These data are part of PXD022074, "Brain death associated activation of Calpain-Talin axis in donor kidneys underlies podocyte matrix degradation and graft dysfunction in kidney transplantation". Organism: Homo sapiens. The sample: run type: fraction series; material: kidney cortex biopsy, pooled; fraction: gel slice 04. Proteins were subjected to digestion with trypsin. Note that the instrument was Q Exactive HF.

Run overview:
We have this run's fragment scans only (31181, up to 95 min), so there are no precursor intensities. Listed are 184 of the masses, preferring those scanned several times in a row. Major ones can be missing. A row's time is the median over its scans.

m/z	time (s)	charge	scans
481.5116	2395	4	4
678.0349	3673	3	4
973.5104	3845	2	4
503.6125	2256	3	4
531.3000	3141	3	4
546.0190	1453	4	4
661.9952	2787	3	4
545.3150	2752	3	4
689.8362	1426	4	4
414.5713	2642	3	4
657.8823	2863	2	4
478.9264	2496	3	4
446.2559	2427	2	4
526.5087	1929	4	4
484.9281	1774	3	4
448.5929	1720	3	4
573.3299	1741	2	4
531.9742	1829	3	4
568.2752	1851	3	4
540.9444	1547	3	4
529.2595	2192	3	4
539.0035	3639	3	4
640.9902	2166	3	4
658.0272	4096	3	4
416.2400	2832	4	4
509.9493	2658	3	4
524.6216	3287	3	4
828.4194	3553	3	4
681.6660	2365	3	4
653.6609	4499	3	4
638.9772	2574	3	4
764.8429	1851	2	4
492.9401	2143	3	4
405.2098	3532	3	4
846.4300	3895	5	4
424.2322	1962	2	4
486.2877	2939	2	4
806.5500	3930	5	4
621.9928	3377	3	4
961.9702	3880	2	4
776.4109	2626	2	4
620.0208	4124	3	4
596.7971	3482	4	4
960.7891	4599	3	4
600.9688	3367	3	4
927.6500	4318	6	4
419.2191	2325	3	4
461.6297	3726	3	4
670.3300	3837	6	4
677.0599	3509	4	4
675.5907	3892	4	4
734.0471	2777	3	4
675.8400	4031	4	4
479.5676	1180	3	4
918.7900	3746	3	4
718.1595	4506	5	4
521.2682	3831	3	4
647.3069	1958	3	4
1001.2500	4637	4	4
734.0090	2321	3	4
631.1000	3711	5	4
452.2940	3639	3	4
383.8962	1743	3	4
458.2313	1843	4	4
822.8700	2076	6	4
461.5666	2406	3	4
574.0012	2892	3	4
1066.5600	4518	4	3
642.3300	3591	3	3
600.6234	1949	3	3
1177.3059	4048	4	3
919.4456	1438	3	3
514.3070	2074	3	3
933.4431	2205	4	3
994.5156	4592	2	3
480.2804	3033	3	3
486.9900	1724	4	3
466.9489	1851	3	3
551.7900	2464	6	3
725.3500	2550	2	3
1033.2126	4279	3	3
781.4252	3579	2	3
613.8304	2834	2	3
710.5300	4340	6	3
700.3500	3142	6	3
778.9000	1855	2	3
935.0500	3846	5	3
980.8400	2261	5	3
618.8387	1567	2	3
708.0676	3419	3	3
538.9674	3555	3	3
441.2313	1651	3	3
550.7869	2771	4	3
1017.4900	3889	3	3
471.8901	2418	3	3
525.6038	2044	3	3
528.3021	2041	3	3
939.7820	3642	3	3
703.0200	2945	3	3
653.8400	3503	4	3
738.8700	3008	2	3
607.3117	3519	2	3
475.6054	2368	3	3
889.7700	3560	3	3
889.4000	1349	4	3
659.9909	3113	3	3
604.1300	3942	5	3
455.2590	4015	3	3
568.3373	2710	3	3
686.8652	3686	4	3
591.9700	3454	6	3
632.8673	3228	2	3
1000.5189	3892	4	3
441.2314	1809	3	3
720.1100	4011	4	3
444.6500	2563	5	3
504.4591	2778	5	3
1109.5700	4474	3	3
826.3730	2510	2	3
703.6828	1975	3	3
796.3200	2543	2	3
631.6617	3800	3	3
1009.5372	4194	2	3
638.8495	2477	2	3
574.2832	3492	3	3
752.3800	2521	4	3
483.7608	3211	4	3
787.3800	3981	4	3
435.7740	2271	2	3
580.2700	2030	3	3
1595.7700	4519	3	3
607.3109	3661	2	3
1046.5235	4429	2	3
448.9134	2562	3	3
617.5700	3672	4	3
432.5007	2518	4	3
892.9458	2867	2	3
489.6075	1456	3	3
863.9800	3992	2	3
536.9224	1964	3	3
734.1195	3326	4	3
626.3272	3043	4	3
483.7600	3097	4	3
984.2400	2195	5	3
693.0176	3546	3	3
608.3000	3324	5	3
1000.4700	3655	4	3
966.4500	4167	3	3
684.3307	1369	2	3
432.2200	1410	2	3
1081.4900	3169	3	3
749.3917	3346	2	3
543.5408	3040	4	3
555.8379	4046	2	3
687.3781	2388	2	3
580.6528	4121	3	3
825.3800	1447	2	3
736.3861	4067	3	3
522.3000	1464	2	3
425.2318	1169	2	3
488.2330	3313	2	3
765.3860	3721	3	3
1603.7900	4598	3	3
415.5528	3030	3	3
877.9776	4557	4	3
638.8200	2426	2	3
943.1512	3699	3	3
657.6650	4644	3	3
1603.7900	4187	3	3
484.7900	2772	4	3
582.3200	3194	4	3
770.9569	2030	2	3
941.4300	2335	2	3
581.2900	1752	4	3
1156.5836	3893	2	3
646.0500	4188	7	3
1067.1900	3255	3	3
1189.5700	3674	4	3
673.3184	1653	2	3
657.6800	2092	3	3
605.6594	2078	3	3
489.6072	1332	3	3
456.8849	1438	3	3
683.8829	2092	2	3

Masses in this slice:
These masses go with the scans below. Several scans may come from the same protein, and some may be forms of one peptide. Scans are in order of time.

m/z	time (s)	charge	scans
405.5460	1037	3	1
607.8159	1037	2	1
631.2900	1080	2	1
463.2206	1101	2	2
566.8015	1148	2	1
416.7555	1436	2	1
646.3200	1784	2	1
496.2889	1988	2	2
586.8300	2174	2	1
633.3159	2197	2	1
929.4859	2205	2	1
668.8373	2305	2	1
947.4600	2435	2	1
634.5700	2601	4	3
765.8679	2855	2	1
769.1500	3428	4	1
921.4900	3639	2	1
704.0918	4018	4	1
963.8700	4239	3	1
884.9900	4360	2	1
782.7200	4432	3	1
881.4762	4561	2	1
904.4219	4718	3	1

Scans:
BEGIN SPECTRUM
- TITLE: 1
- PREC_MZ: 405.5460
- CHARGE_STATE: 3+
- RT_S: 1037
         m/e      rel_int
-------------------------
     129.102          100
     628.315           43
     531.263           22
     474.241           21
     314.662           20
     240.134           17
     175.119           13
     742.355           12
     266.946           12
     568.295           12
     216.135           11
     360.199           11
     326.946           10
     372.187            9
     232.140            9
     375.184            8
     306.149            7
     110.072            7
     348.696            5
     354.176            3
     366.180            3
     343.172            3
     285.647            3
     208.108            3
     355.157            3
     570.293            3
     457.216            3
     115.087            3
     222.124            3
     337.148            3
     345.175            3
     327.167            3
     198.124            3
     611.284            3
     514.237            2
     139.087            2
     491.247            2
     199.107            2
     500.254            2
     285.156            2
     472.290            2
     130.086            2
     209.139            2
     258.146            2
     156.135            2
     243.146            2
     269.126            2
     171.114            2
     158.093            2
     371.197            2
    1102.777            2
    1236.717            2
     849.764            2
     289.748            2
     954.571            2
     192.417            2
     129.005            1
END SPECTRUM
Leading candidate: SKEKNPGNQGR
P(correct): 95%
Protein: Transport and Golgi organization protein 1 homolog (MIA3, Q5JRA6)
Peak labels: 158.09 y1-NH3, 175.12 y1, 198.12 b2-H2O, 199.11 b2-NH3, 216.14 b2, 232.14 y2, 240.13 KE-H2O internal, 243.15 KN internal, 258.15 KE internal, 269.13 NPG internal, 285.16 b5-H2O++, 285.65 b5-NH3++, 306.15 y6-NH3++, 314.66 y6++, 327.17 b3-H2O, 343.17 y3-NH3, 345.18 b3, 354.18 EKN-H2O internal, 360.20 y3, 371.20 b7++, 372.19 EKN internal, 457.22 y4-NH3, 474.24 y4, 491.25 y9-H2O++, 500.25 y9++, 514.24 y5-NH3, 531.26 y5, 570.29 b5-NH3, 611.28 y6-NH3, 628.32 y6, 742.36 y7

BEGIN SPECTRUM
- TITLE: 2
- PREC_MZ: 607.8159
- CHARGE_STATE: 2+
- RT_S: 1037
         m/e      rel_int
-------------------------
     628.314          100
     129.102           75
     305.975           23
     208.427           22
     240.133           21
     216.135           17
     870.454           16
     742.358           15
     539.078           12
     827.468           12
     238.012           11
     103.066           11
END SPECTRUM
The same neutral mass as scan 1, in a different charge state and at about the same time. Recurring here: scan 1's b2, y6 and y7.
Leading candidate: SKEKNPGNQGR
P(correct): 90%
Protein: Transport and Golgi organization protein 1 homolog (MIA3, Q5JRA6)
Peak labels: 216.14 b2, 628.31 y6, 742.36 y7, 870.45 y8

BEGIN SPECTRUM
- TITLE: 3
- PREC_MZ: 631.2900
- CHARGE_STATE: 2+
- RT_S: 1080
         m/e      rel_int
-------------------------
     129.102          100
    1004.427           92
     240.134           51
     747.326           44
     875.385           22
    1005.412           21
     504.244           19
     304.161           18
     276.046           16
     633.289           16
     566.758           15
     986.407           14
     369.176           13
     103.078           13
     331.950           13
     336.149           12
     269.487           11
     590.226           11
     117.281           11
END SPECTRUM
Leading candidate: EKEQNEAEER
P(correct): 90%
Protein: Zinc finger protein 638 (ZNF638, Q14966)
Peak labels: 240.13 b2-H2O, 304.16 y2, 369.18 b3-H2O, 504.24 y4, 633.29 y5, 747.33 y6, 875.39 y7, 986.41 y8-H2O, 1004.43 y8

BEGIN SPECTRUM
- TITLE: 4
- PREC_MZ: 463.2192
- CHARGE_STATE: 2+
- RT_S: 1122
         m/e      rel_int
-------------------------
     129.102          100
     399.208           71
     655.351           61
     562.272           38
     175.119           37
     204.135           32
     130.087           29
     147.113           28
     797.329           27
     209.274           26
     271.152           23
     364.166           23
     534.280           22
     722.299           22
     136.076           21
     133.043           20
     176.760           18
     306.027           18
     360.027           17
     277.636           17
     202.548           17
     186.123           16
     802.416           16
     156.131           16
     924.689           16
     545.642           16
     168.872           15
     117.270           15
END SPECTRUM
Leading candidate: RGANYC(cam)GK
P(correct): 98%
Protein: Dysferlin (DYSF, O75923)
Peak labels: 129.10 y1-H2O, 130.09 y1-NH3, 133.04 C(cam) immonium, 136.08 Y immonium, 147.11 y1, 186.12 y2-H2O, 204.14 y2, 364.17 y3, 399.21 b4, 534.28 a5, 562.27 b5, 722.30 b6

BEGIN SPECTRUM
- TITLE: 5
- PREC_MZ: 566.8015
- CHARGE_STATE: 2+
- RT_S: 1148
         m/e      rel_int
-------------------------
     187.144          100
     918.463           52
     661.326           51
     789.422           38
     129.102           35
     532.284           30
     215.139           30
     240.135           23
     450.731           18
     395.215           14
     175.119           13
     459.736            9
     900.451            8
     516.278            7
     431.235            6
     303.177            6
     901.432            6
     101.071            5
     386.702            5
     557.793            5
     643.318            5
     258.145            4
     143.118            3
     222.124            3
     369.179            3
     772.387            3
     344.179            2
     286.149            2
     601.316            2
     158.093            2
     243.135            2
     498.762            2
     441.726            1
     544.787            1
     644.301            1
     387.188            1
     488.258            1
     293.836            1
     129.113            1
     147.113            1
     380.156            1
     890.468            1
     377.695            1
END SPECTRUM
Leading candidate: TLEKETQQR
P(correct): 99%
Protein: Nestin (NES, P48681)
Peak labels: 101.07 Q immonium, 129.11 R immonium, 158.09 y1-NH3, 175.12 y1, 187.14 a2, 215.14 b2, 240.14 EK-H2O internal, 243.14 LE internal, 258.15 EK internal, 286.15 y2-NH3, 303.18 y2, 344.18 b3, 369.18 EKE-H2O internal, 386.70 y6-NH3++, 387.19 EKE internal, 395.22 y6++, 431.24 y3, 450.73 y7-H2O++, 459.74 y7++, 516.28 y8++, 532.28 y4, 557.79 precursor-H2O++, 601.32 b5, 643.32 y5-H2O, 644.30 y5-NH3, 661.33 y5, 772.39 y6-NH3, 789.42 y6, 900.45 y7-H2O, 901.43 y7-NH3, 918.46 y7

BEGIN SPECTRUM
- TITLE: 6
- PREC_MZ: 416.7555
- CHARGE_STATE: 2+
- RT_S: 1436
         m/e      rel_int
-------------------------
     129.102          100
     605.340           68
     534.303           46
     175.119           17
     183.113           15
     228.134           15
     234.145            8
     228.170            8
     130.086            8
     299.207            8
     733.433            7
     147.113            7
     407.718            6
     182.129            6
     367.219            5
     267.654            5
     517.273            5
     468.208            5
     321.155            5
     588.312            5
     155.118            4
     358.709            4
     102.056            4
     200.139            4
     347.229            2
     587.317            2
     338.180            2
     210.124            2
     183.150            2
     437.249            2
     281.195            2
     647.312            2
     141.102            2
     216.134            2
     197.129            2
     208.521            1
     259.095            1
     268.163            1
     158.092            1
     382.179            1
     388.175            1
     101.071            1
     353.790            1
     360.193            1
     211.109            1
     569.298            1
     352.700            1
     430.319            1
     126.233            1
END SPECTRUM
Leading candidate: VKAPVYR
P(correct): 99%
Protein: Dysferlin (DYSF, O75923)
Peak labels: 158.09 y1-NH3, 175.12 y1, 197.13 PV internal, 200.14 KA internal, 228.17 b2, 267.65 y4++, 268.16 APV internal, 281.20 b3-H2O, 299.21 b3, 321.16 y2-NH3, 338.18 y2, 358.71 y6-NH3++, 360.19 PVY internal, 367.22 y6++, 437.25 y3, 517.27 y4-NH3, 534.30 y4, 588.31 y5-NH3, 605.34 y5, 733.43 y6

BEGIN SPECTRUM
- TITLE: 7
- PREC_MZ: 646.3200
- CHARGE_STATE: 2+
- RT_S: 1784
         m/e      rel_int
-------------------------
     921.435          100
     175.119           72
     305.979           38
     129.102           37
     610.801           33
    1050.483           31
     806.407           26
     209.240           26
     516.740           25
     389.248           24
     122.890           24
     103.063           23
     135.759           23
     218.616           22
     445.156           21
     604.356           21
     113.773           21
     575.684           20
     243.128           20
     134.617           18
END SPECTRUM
Leading candidate: AGLEDEC(cam)KTLR
P(correct): 99%
Protein: Transport and Golgi organization protein 1 homolog (MIA3, Q5JRA6)
Peak labels: 175.12 y1, 389.25 y3, 516.74 y8-H2O++, 610.80 y10++, 806.41 y6, 921.44 y7, 1050.48 y8

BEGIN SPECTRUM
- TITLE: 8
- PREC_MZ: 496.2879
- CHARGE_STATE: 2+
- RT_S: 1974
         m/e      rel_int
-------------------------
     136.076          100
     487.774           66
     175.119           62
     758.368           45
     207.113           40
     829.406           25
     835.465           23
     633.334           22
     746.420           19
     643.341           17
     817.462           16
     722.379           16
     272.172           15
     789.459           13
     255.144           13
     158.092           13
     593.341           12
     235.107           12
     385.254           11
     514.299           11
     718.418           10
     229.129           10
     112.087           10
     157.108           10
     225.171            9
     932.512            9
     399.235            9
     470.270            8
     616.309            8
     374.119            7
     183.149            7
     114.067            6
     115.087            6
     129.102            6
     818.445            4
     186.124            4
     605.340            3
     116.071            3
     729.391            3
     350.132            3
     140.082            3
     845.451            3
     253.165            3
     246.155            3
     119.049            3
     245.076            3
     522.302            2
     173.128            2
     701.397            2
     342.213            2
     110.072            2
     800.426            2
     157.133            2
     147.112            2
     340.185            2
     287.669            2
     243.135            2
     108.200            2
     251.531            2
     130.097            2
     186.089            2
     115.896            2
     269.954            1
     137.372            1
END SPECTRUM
Leading candidate: RLEAYLAR
P(correct): 99%
Protein: Nestin (NES, P48681)
Peak labels: 112.09 R-NH3 immonium, 136.08 Y immonium, 157.11 y1-H2O, 158.09 y1-NH3, 175.12 y1, 229.13 y2-NH3, 243.14 LE internal, 246.16 y2, 253.17 b2-NH3, 342.21 y3-NH3, 399.24 b3, 470.27 b4, 487.77 precursor-NH3++, 522.30 y4, 593.34 y5, 605.34 a5, 616.31 b5-NH3, 633.33 b5, 718.42 a6, 722.38 y6, 729.39 b6-NH3, 746.42 b6, 789.46 a7, 800.43 b7-NH3, 817.46 b7, 818.45 y7-NH3, 835.47 y7
Likely interfering peptide: YADEEIPR/2 at m/z 496.74, with 235.11 b2, 272.17 y2, 350.13 b3, 385.25 y3, 514.30 y4, 643.34 y5, 758.37 y6, 829.41 y7

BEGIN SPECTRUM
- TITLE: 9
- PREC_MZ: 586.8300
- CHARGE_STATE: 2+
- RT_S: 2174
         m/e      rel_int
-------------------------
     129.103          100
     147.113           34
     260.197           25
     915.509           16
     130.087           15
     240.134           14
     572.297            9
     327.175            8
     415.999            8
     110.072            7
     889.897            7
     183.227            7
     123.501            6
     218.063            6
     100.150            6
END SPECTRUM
Leading candidate: KELDEQVALK
P(correct): 90%
Protein: Coiled-coil domain-containing protein 66 (CCDC66, A2RUB6)
Peak labels: 129.10 y1-H2O, 130.09 y1-NH3, 147.11 y1, 240.13 b2-H2O, 260.20 y2, 915.51 y8

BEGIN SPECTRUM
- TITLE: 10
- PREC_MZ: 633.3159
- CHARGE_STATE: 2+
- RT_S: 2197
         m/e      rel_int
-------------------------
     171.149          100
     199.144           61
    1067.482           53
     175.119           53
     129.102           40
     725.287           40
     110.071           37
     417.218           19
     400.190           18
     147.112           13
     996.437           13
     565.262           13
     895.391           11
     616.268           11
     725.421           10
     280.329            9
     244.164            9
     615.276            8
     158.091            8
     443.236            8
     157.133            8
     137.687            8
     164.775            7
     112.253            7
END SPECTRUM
Leading candidate: VVATGLC(cam)GTEMK
P(correct): 99%
Protein: Alcohol dehydrogenase 6 (ADH6, P28332)
Peak labels: 129.10 y1-H2O, 147.11 y1, 171.15 a2, 199.14 b2, 565.26 y5, 725.29 y6, 895.39 y8, 996.44 y9, 1067.48 y10

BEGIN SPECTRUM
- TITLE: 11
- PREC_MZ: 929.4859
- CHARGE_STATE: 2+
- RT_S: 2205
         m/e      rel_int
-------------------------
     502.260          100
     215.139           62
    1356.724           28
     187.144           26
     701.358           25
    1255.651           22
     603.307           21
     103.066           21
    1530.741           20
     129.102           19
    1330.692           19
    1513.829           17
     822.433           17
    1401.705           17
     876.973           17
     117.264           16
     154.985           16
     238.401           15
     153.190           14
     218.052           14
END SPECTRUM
Leading candidate: TLLEAENSRLQTPGGGSK
P(correct): 90%
Protein: Nestin (NES, P48681)
Peak labels: 129.10 y1-H2O, 187.14 a2, 215.14 b2, 502.26 y6, 603.31 y7, 701.36 y14++, 822.43 y16++, 1255.65 b11, 1330.69 y13, 1356.72 b12, 1401.71 y14, 1530.74 y15

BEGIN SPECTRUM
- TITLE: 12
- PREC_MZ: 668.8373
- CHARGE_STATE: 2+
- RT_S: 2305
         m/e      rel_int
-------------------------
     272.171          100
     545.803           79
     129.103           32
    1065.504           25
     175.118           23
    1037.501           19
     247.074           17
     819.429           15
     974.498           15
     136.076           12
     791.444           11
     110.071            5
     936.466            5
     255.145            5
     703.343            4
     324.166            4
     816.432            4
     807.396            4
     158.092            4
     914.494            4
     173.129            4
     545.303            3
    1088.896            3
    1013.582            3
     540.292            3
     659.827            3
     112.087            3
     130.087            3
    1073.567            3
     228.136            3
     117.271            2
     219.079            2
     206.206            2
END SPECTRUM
Leading candidate: MDVGTIYREPR
P(correct): 90%
Protein: Dysferlin (DYSF, O75923)
Peak labels: 112.09 R-NH3 immonium, 136.08 Y immonium, 158.09 y1-NH3, 175.12 y1, 219.08 a2, 247.07 b2, 255.15 y2-NH3, 272.17 y2, 540.29 y4-NH3, 545.80 y9++, 659.83 precursor-H2O++, 816.43 y6-NH3, 936.47 b8, 974.50 y8-NH3, 1037.50 a9, 1065.50 b9, 1073.57 y9-NH3

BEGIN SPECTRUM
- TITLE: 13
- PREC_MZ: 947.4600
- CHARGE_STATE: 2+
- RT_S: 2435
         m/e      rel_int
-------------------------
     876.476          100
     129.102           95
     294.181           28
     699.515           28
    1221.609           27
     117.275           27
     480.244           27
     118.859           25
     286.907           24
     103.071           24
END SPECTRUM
Leading candidate: GKTQEETEDPSVIGEFK
P(correct): 90%
Protein: Dysferlin (DYSF, O75923)
Peak labels: 129.10 y1-H2O, 294.18 y2, 480.24 y4, 876.48 y8, 1221.61 y11

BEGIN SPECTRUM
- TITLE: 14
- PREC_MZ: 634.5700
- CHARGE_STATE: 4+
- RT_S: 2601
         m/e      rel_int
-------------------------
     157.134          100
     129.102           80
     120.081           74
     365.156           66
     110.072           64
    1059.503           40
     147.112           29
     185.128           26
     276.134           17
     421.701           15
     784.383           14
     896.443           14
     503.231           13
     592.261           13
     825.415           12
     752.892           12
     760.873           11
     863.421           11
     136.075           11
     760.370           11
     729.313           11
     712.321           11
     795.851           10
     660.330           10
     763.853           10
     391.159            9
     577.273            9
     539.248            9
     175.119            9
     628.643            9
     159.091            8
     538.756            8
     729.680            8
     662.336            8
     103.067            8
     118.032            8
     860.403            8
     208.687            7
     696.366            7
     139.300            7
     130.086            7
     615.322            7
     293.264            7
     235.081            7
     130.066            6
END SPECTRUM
Leading candidate: unidentified

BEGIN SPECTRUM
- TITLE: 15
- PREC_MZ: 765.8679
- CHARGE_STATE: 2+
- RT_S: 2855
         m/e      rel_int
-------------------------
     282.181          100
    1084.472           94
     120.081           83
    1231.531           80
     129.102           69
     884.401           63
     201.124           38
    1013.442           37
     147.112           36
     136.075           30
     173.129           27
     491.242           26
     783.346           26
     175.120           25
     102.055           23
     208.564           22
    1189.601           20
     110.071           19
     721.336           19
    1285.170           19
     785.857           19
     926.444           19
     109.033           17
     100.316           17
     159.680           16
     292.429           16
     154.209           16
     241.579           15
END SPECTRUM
Leading candidate: LSVFAETYENETK
P(correct): 99%
Protein: Dysferlin (DYSF, O75923)
Peak labels: 102.06 E immonium, 120.08 F immonium, 129.10 y1-H2O, 136.08 Y immonium, 147.11 y1, 173.13 a2, 201.12 b2, 282.18 b3-H2O, 491.24 y4, 783.35 y6, 884.40 y7, 1013.44 y8, 1084.47 y9, 1231.53 y10

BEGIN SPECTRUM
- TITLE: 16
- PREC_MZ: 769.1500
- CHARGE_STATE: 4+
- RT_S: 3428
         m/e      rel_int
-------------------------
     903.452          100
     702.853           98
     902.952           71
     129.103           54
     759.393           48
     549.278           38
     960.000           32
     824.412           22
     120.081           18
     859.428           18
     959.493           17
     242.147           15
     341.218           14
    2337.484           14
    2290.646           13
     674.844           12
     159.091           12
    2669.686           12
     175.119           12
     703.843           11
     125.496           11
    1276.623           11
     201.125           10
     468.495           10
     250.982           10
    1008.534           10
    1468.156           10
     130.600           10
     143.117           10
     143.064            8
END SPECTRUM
Leading candidate: VKALEEQNELLSAELGGLRAQSADTSWR at M+2
P(correct): 65%
Also possible: VKALEEQN(deam)ELLSAELGGLRAQSADTSWR at M+1, probability 15%
Either deamidation, or the instrument picked a heavier isotope.
Protein: Nestin (NES, P48681)
Peak labels, taking the likeliest candidate: 159.09 W immonium, 175.12 y1, 201.13 LS internal, 341.22 LGGL internal, 549.28 y4, 702.85 y13++, 759.39 y14++, 859.43 y16++, 902.95 y17++, 903.45 y17++ iso1, 959.49 y18++, 960.00 y18++ iso1

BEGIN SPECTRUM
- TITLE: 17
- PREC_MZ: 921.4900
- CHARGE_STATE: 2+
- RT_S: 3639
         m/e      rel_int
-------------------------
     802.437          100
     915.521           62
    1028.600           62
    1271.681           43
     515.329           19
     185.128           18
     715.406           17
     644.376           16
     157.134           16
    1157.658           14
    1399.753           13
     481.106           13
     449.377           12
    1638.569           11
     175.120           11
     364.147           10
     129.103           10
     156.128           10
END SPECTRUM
Leading candidate: ALEEQNELLSAELGGLR
P(correct): 90%
Protein: Nestin (NES, P48681)
Peak labels: 157.13 a2, 175.12 y1, 185.13 b2, 515.33 y5, 644.38 y6, 715.41 y7, 802.44 y8, 915.52 y9, 1028.60 y10, 1157.66 y11, 1271.68 y12, 1399.75 y13

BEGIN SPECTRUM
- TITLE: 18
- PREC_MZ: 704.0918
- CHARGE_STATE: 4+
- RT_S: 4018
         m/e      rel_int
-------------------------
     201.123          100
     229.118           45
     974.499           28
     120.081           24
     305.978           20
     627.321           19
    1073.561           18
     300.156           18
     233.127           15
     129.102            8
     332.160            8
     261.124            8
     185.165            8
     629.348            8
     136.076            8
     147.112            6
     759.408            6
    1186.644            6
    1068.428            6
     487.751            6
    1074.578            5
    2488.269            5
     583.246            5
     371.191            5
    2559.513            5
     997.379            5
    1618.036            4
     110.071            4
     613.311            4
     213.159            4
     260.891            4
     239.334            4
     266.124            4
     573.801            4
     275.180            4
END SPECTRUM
Leading candidate: DLAAMDKDSFSDPYAIVSFLHQSQK
P(correct): 90%
Protein: Dysferlin (DYSF, O75923)
Peak labels: 110.07 H immonium, 120.08 F immonium, 129.10 y1-H2O, 136.08 Y immonium, 147.11 y1, 185.17 IV-CO internal, 201.12 a2, 213.16 IV internal, 229.12 b2, 233.13 PY-CO internal, 261.12 PY internal, 266.12 HQ internal, 300.16 b3, 332.16 PYA internal, 371.19 b4, 487.75 y8++, 627.32 y5, 629.35 y11++, 759.41 y13++, 974.50 y8, 1073.56 y9, 1186.64 y10

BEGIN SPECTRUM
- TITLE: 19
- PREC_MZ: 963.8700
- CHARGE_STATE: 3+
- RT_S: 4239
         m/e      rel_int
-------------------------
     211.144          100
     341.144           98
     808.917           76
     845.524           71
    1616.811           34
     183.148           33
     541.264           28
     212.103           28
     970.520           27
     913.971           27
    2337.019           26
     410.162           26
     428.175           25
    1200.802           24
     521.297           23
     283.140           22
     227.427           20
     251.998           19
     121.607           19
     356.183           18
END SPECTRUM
Leading candidate: VVPNESIPIIPIPDDMEAIPVKQFVK at M+1
P(correct): 55%
Protein: Receptor-type tyrosine-protein phosphatase gamma (PTPRG, P23470), if the peptide is right
Peak labels: 341.14 PNE internal, 428.18 PNES internal, 541.26 PNESI internal, 808.92 y14++, 845.52 y7, 970.52 y17++, 1616.81 y14

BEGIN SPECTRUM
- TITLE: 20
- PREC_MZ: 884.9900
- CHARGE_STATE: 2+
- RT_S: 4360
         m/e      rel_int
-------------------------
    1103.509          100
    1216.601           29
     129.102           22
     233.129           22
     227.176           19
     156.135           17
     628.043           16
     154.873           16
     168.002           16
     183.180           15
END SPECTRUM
Leading candidate: ILVNILPYFAYEGTR
P(correct): 60%
Protein: Serine-protein kinase ATM (ATM, Q13315), if the peptide is right
Peak labels: 227.18 b2, 1103.51 y9, 1216.60 y10

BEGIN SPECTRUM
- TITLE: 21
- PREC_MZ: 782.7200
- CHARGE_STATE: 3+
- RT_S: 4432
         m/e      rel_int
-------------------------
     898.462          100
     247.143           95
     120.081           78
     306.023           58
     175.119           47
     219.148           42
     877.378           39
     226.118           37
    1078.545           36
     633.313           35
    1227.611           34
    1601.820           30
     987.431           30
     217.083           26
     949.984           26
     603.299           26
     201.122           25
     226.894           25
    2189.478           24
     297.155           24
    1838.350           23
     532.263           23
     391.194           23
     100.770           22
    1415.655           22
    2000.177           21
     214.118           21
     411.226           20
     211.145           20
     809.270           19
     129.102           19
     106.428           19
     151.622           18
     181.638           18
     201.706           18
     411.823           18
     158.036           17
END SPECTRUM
Leading candidate: not identified

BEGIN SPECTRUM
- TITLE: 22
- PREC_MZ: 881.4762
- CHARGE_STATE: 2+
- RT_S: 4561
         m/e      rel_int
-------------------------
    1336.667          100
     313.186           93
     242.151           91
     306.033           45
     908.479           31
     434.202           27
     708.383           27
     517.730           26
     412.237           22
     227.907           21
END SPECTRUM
Leading candidate: LQAIGELESIGELFSR
P(correct): 90%
Protein: Serine-protein kinase ATM (ATM, Q13315)
Peak labels: 242.15 b2, 313.19 b3, 708.38 b7-NH3, 908.48 y8, 1336.67 y12

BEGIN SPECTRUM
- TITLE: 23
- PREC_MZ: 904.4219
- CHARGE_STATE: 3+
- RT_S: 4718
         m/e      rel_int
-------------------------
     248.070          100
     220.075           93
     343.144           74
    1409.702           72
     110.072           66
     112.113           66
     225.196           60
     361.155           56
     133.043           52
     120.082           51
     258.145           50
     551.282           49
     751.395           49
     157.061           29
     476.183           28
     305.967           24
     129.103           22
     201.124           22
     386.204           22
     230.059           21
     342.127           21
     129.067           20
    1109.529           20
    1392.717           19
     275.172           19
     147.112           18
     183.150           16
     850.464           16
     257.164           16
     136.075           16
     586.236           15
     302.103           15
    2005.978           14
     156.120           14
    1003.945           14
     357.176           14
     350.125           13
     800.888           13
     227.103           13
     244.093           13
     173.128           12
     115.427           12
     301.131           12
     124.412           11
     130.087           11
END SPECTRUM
Leading candidate: C(cam)SLDQLDDAFHPEWFVSLFEQK
P(correct): 90%
Protein: Dysferlin (DYSF, O75923)
Peak labels: 110.07 H immonium, 120.08 F immonium, 129.10 y1-H2O, 130.09 y1-NH3, 133.04 a1, 147.11 y1, 173.13 SL-CO internal, 201.12 SL internal, 220.08 a2, 227.10 PE internal, 230.06 b2-H2O, 244.09 DQ internal, 248.07 b2, 258.15 y2-NH3, 275.17 y2, 343.14 b3-H2O, 357.18 LDQ internal, 361.16 b3, 386.20 y3-H2O, 476.18 b4, 551.28 y4, 586.24 b5-H2O, 751.40 y6, 850.46 y7, 1109.53 y18-H2O++, 1409.70 y11

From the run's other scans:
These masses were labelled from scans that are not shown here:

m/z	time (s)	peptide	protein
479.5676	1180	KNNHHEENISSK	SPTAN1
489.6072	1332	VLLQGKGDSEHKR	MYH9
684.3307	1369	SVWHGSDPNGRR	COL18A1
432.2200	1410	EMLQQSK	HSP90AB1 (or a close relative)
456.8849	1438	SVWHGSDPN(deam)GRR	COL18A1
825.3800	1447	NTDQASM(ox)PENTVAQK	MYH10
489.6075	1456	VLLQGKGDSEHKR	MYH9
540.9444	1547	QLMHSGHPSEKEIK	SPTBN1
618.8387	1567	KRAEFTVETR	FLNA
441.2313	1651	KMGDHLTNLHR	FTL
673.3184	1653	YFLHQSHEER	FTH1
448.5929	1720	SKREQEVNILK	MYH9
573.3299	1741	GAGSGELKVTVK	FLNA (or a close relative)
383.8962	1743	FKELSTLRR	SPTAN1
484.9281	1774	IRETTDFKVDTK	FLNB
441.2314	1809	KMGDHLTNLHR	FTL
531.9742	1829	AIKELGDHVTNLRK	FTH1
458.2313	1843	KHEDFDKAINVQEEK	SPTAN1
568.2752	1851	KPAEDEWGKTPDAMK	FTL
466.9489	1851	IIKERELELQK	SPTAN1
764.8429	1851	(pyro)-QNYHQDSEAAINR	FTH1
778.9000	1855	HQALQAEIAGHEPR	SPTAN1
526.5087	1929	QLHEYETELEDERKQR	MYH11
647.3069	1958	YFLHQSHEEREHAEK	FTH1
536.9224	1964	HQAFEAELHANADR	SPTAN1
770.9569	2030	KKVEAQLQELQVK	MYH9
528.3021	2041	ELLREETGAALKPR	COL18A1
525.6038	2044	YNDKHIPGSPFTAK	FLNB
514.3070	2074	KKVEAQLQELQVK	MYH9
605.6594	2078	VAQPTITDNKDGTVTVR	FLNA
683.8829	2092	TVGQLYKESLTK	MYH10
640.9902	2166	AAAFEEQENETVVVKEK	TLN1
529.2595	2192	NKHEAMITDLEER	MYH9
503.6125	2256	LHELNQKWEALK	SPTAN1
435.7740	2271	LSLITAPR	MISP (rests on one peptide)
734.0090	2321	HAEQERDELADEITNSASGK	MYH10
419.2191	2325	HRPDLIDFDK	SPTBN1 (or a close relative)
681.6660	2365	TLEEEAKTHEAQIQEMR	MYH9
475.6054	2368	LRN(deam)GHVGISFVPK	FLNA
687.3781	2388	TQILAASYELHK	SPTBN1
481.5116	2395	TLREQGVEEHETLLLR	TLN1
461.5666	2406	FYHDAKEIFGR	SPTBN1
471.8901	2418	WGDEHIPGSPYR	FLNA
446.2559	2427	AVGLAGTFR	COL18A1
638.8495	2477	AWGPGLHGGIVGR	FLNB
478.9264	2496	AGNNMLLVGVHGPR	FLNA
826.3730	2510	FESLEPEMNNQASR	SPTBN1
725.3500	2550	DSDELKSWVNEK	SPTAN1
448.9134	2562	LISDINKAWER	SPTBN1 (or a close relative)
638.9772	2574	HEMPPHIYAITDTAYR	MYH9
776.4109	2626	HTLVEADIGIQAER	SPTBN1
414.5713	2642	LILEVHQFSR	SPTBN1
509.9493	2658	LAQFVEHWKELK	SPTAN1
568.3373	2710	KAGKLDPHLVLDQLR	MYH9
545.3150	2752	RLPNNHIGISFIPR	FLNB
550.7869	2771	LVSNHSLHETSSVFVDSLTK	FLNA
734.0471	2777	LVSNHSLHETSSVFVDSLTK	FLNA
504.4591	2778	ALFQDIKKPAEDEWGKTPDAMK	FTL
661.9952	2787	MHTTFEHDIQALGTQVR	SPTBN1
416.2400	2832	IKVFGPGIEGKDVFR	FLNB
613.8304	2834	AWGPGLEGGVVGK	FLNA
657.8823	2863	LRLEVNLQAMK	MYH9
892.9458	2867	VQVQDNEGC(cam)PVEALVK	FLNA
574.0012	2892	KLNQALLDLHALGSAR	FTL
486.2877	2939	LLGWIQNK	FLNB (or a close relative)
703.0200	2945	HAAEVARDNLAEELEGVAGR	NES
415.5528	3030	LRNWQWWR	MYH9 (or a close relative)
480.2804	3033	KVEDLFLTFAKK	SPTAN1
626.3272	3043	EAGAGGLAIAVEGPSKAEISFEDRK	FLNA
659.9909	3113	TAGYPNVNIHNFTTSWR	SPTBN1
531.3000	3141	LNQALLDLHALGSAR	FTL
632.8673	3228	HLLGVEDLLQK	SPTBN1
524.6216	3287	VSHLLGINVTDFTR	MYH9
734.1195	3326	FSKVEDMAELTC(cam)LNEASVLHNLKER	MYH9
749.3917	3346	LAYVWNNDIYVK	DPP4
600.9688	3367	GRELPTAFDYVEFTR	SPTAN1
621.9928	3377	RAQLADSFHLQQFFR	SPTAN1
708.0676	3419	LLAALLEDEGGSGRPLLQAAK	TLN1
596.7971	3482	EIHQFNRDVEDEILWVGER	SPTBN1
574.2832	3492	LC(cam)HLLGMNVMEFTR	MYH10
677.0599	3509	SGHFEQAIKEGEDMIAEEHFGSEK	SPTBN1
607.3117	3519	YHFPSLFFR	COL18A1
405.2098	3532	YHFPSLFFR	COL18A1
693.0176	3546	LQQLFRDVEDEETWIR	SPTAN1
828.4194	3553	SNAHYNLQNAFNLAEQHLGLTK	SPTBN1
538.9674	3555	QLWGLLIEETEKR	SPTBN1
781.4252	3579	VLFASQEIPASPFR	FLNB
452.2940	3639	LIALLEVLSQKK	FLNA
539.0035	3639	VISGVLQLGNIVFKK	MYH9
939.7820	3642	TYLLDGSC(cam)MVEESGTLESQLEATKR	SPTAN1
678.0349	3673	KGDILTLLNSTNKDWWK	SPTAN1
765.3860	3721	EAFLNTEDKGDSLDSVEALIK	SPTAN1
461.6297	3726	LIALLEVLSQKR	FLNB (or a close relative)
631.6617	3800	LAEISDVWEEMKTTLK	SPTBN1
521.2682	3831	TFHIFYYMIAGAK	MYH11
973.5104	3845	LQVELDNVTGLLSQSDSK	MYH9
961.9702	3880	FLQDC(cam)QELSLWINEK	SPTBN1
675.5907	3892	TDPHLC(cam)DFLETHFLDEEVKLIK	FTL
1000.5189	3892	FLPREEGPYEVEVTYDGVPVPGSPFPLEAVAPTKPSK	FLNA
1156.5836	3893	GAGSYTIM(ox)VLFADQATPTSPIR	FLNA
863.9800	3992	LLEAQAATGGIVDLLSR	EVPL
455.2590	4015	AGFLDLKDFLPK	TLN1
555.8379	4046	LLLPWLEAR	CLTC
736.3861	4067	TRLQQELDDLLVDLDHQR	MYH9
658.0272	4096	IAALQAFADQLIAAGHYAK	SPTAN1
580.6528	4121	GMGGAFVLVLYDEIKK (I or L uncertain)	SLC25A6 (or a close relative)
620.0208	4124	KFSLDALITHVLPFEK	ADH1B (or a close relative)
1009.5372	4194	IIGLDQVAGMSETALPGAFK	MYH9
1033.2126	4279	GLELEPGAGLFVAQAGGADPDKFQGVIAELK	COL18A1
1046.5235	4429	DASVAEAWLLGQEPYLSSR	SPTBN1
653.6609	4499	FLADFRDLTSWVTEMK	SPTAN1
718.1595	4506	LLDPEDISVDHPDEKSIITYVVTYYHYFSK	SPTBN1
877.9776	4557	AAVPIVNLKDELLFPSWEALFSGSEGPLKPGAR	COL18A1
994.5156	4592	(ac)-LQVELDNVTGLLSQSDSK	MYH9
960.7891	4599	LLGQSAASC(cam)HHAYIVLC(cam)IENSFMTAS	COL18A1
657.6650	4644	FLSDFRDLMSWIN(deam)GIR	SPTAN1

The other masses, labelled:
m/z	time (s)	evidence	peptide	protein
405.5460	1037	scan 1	SKEKNPGNQGR	MIA3
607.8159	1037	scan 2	SKEKNPGNQGR	MIA3
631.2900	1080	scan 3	EKEQNEAEER	ZNF638
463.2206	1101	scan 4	RGANYC(cam)GK	DYSF
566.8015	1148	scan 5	TLEKETQQR	NES
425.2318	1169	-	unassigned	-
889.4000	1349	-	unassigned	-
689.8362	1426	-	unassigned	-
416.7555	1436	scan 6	VKAPVYR	DYSF
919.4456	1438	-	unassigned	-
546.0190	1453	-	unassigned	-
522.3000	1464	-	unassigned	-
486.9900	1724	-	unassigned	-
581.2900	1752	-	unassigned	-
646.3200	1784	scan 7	AGLEDEC(cam)KTLR	MIA3
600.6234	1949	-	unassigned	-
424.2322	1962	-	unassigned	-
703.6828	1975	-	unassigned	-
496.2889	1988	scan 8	RLEAYLAR	NES
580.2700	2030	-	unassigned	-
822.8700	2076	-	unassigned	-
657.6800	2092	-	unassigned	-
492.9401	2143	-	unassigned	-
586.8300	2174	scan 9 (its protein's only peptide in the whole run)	KELDEQVALK	CCDC66 (rests on one peptide)
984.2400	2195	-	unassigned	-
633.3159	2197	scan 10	VVATGLC(cam)GTEMK	ADH6
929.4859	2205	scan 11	TLLEAENSRLQTPGGGSK	NES
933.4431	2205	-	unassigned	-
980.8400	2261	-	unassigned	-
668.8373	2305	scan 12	MDVGTIYREPR	DYSF
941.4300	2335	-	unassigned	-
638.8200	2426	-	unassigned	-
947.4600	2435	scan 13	GKTQEETEDPSVIGEFK	DYSF
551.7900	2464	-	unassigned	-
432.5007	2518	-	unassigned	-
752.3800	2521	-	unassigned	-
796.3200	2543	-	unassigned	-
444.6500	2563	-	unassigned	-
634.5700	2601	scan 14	unassigned	-
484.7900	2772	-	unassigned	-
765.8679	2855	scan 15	LSVFAETYENETK	DYSF
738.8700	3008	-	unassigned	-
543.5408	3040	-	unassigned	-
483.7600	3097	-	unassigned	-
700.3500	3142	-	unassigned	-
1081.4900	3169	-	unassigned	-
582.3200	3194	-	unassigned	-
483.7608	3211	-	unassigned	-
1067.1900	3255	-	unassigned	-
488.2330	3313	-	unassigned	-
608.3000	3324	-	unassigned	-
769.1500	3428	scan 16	VKALEEQNELLSAELGGLRAQSADTSWR at M+2 (uncertain)	NES
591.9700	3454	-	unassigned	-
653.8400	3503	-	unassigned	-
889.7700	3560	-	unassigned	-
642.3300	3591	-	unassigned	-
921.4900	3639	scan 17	ALEEQNELLSAELGGLR	NES
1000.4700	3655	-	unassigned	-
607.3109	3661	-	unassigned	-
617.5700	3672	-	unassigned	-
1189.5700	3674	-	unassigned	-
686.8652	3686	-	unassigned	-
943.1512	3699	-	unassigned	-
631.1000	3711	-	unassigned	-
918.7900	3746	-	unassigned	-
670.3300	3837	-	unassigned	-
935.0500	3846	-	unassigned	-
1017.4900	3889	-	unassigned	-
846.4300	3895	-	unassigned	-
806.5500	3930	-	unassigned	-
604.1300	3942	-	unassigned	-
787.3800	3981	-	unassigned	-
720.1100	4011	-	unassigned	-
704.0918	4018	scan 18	DLAAMDKDSFSDPYAIVSFLHQSQK	DYSF
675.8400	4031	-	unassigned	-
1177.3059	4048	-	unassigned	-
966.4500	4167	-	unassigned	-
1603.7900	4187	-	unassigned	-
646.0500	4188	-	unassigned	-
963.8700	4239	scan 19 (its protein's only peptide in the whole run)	VVPNESIPIIPIPDDMEAIPVKQFVK at M+1 (uncertain)	PTPRG, if the peptide is right (rests on one peptide)
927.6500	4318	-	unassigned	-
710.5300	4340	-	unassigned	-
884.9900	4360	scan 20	ILVNILPYFAYEGTR (uncertain)	ATM, if the peptide is right
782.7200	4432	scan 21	unassigned	-
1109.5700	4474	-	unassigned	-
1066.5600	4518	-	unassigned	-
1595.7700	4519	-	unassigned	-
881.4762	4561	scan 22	LQAIGELESIGELFSR	ATM
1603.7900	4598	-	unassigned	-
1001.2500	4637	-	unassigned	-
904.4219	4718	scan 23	C(cam)SLDQLDDAFHPEWFVSLFEQK	DYSF

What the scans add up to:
- Scans 1, 2 and 7: 2 peptides of Transport and Golgi organization protein 1 homolog (MIA3, Q5JRA6). These scans cover residues 742-752 and 1507-1517 of its 1907 residues.
- Scans 4, 6, 12, 13, 15, 18 and 23: 7 peptides of Dysferlin (DYSF, O75923). These scans cover residues 303-313, 819-826, 875-887, 1163-1187, 1530-1546, 1711-1717 and 1942-1963 of its 2080 residues.
- Scans 5, 8, 11, 16 and 17: 5 peptides of Nestin (NES, P48681). These scans cover residues 18-53, 304-321 and 757-765 of its 1621 residues.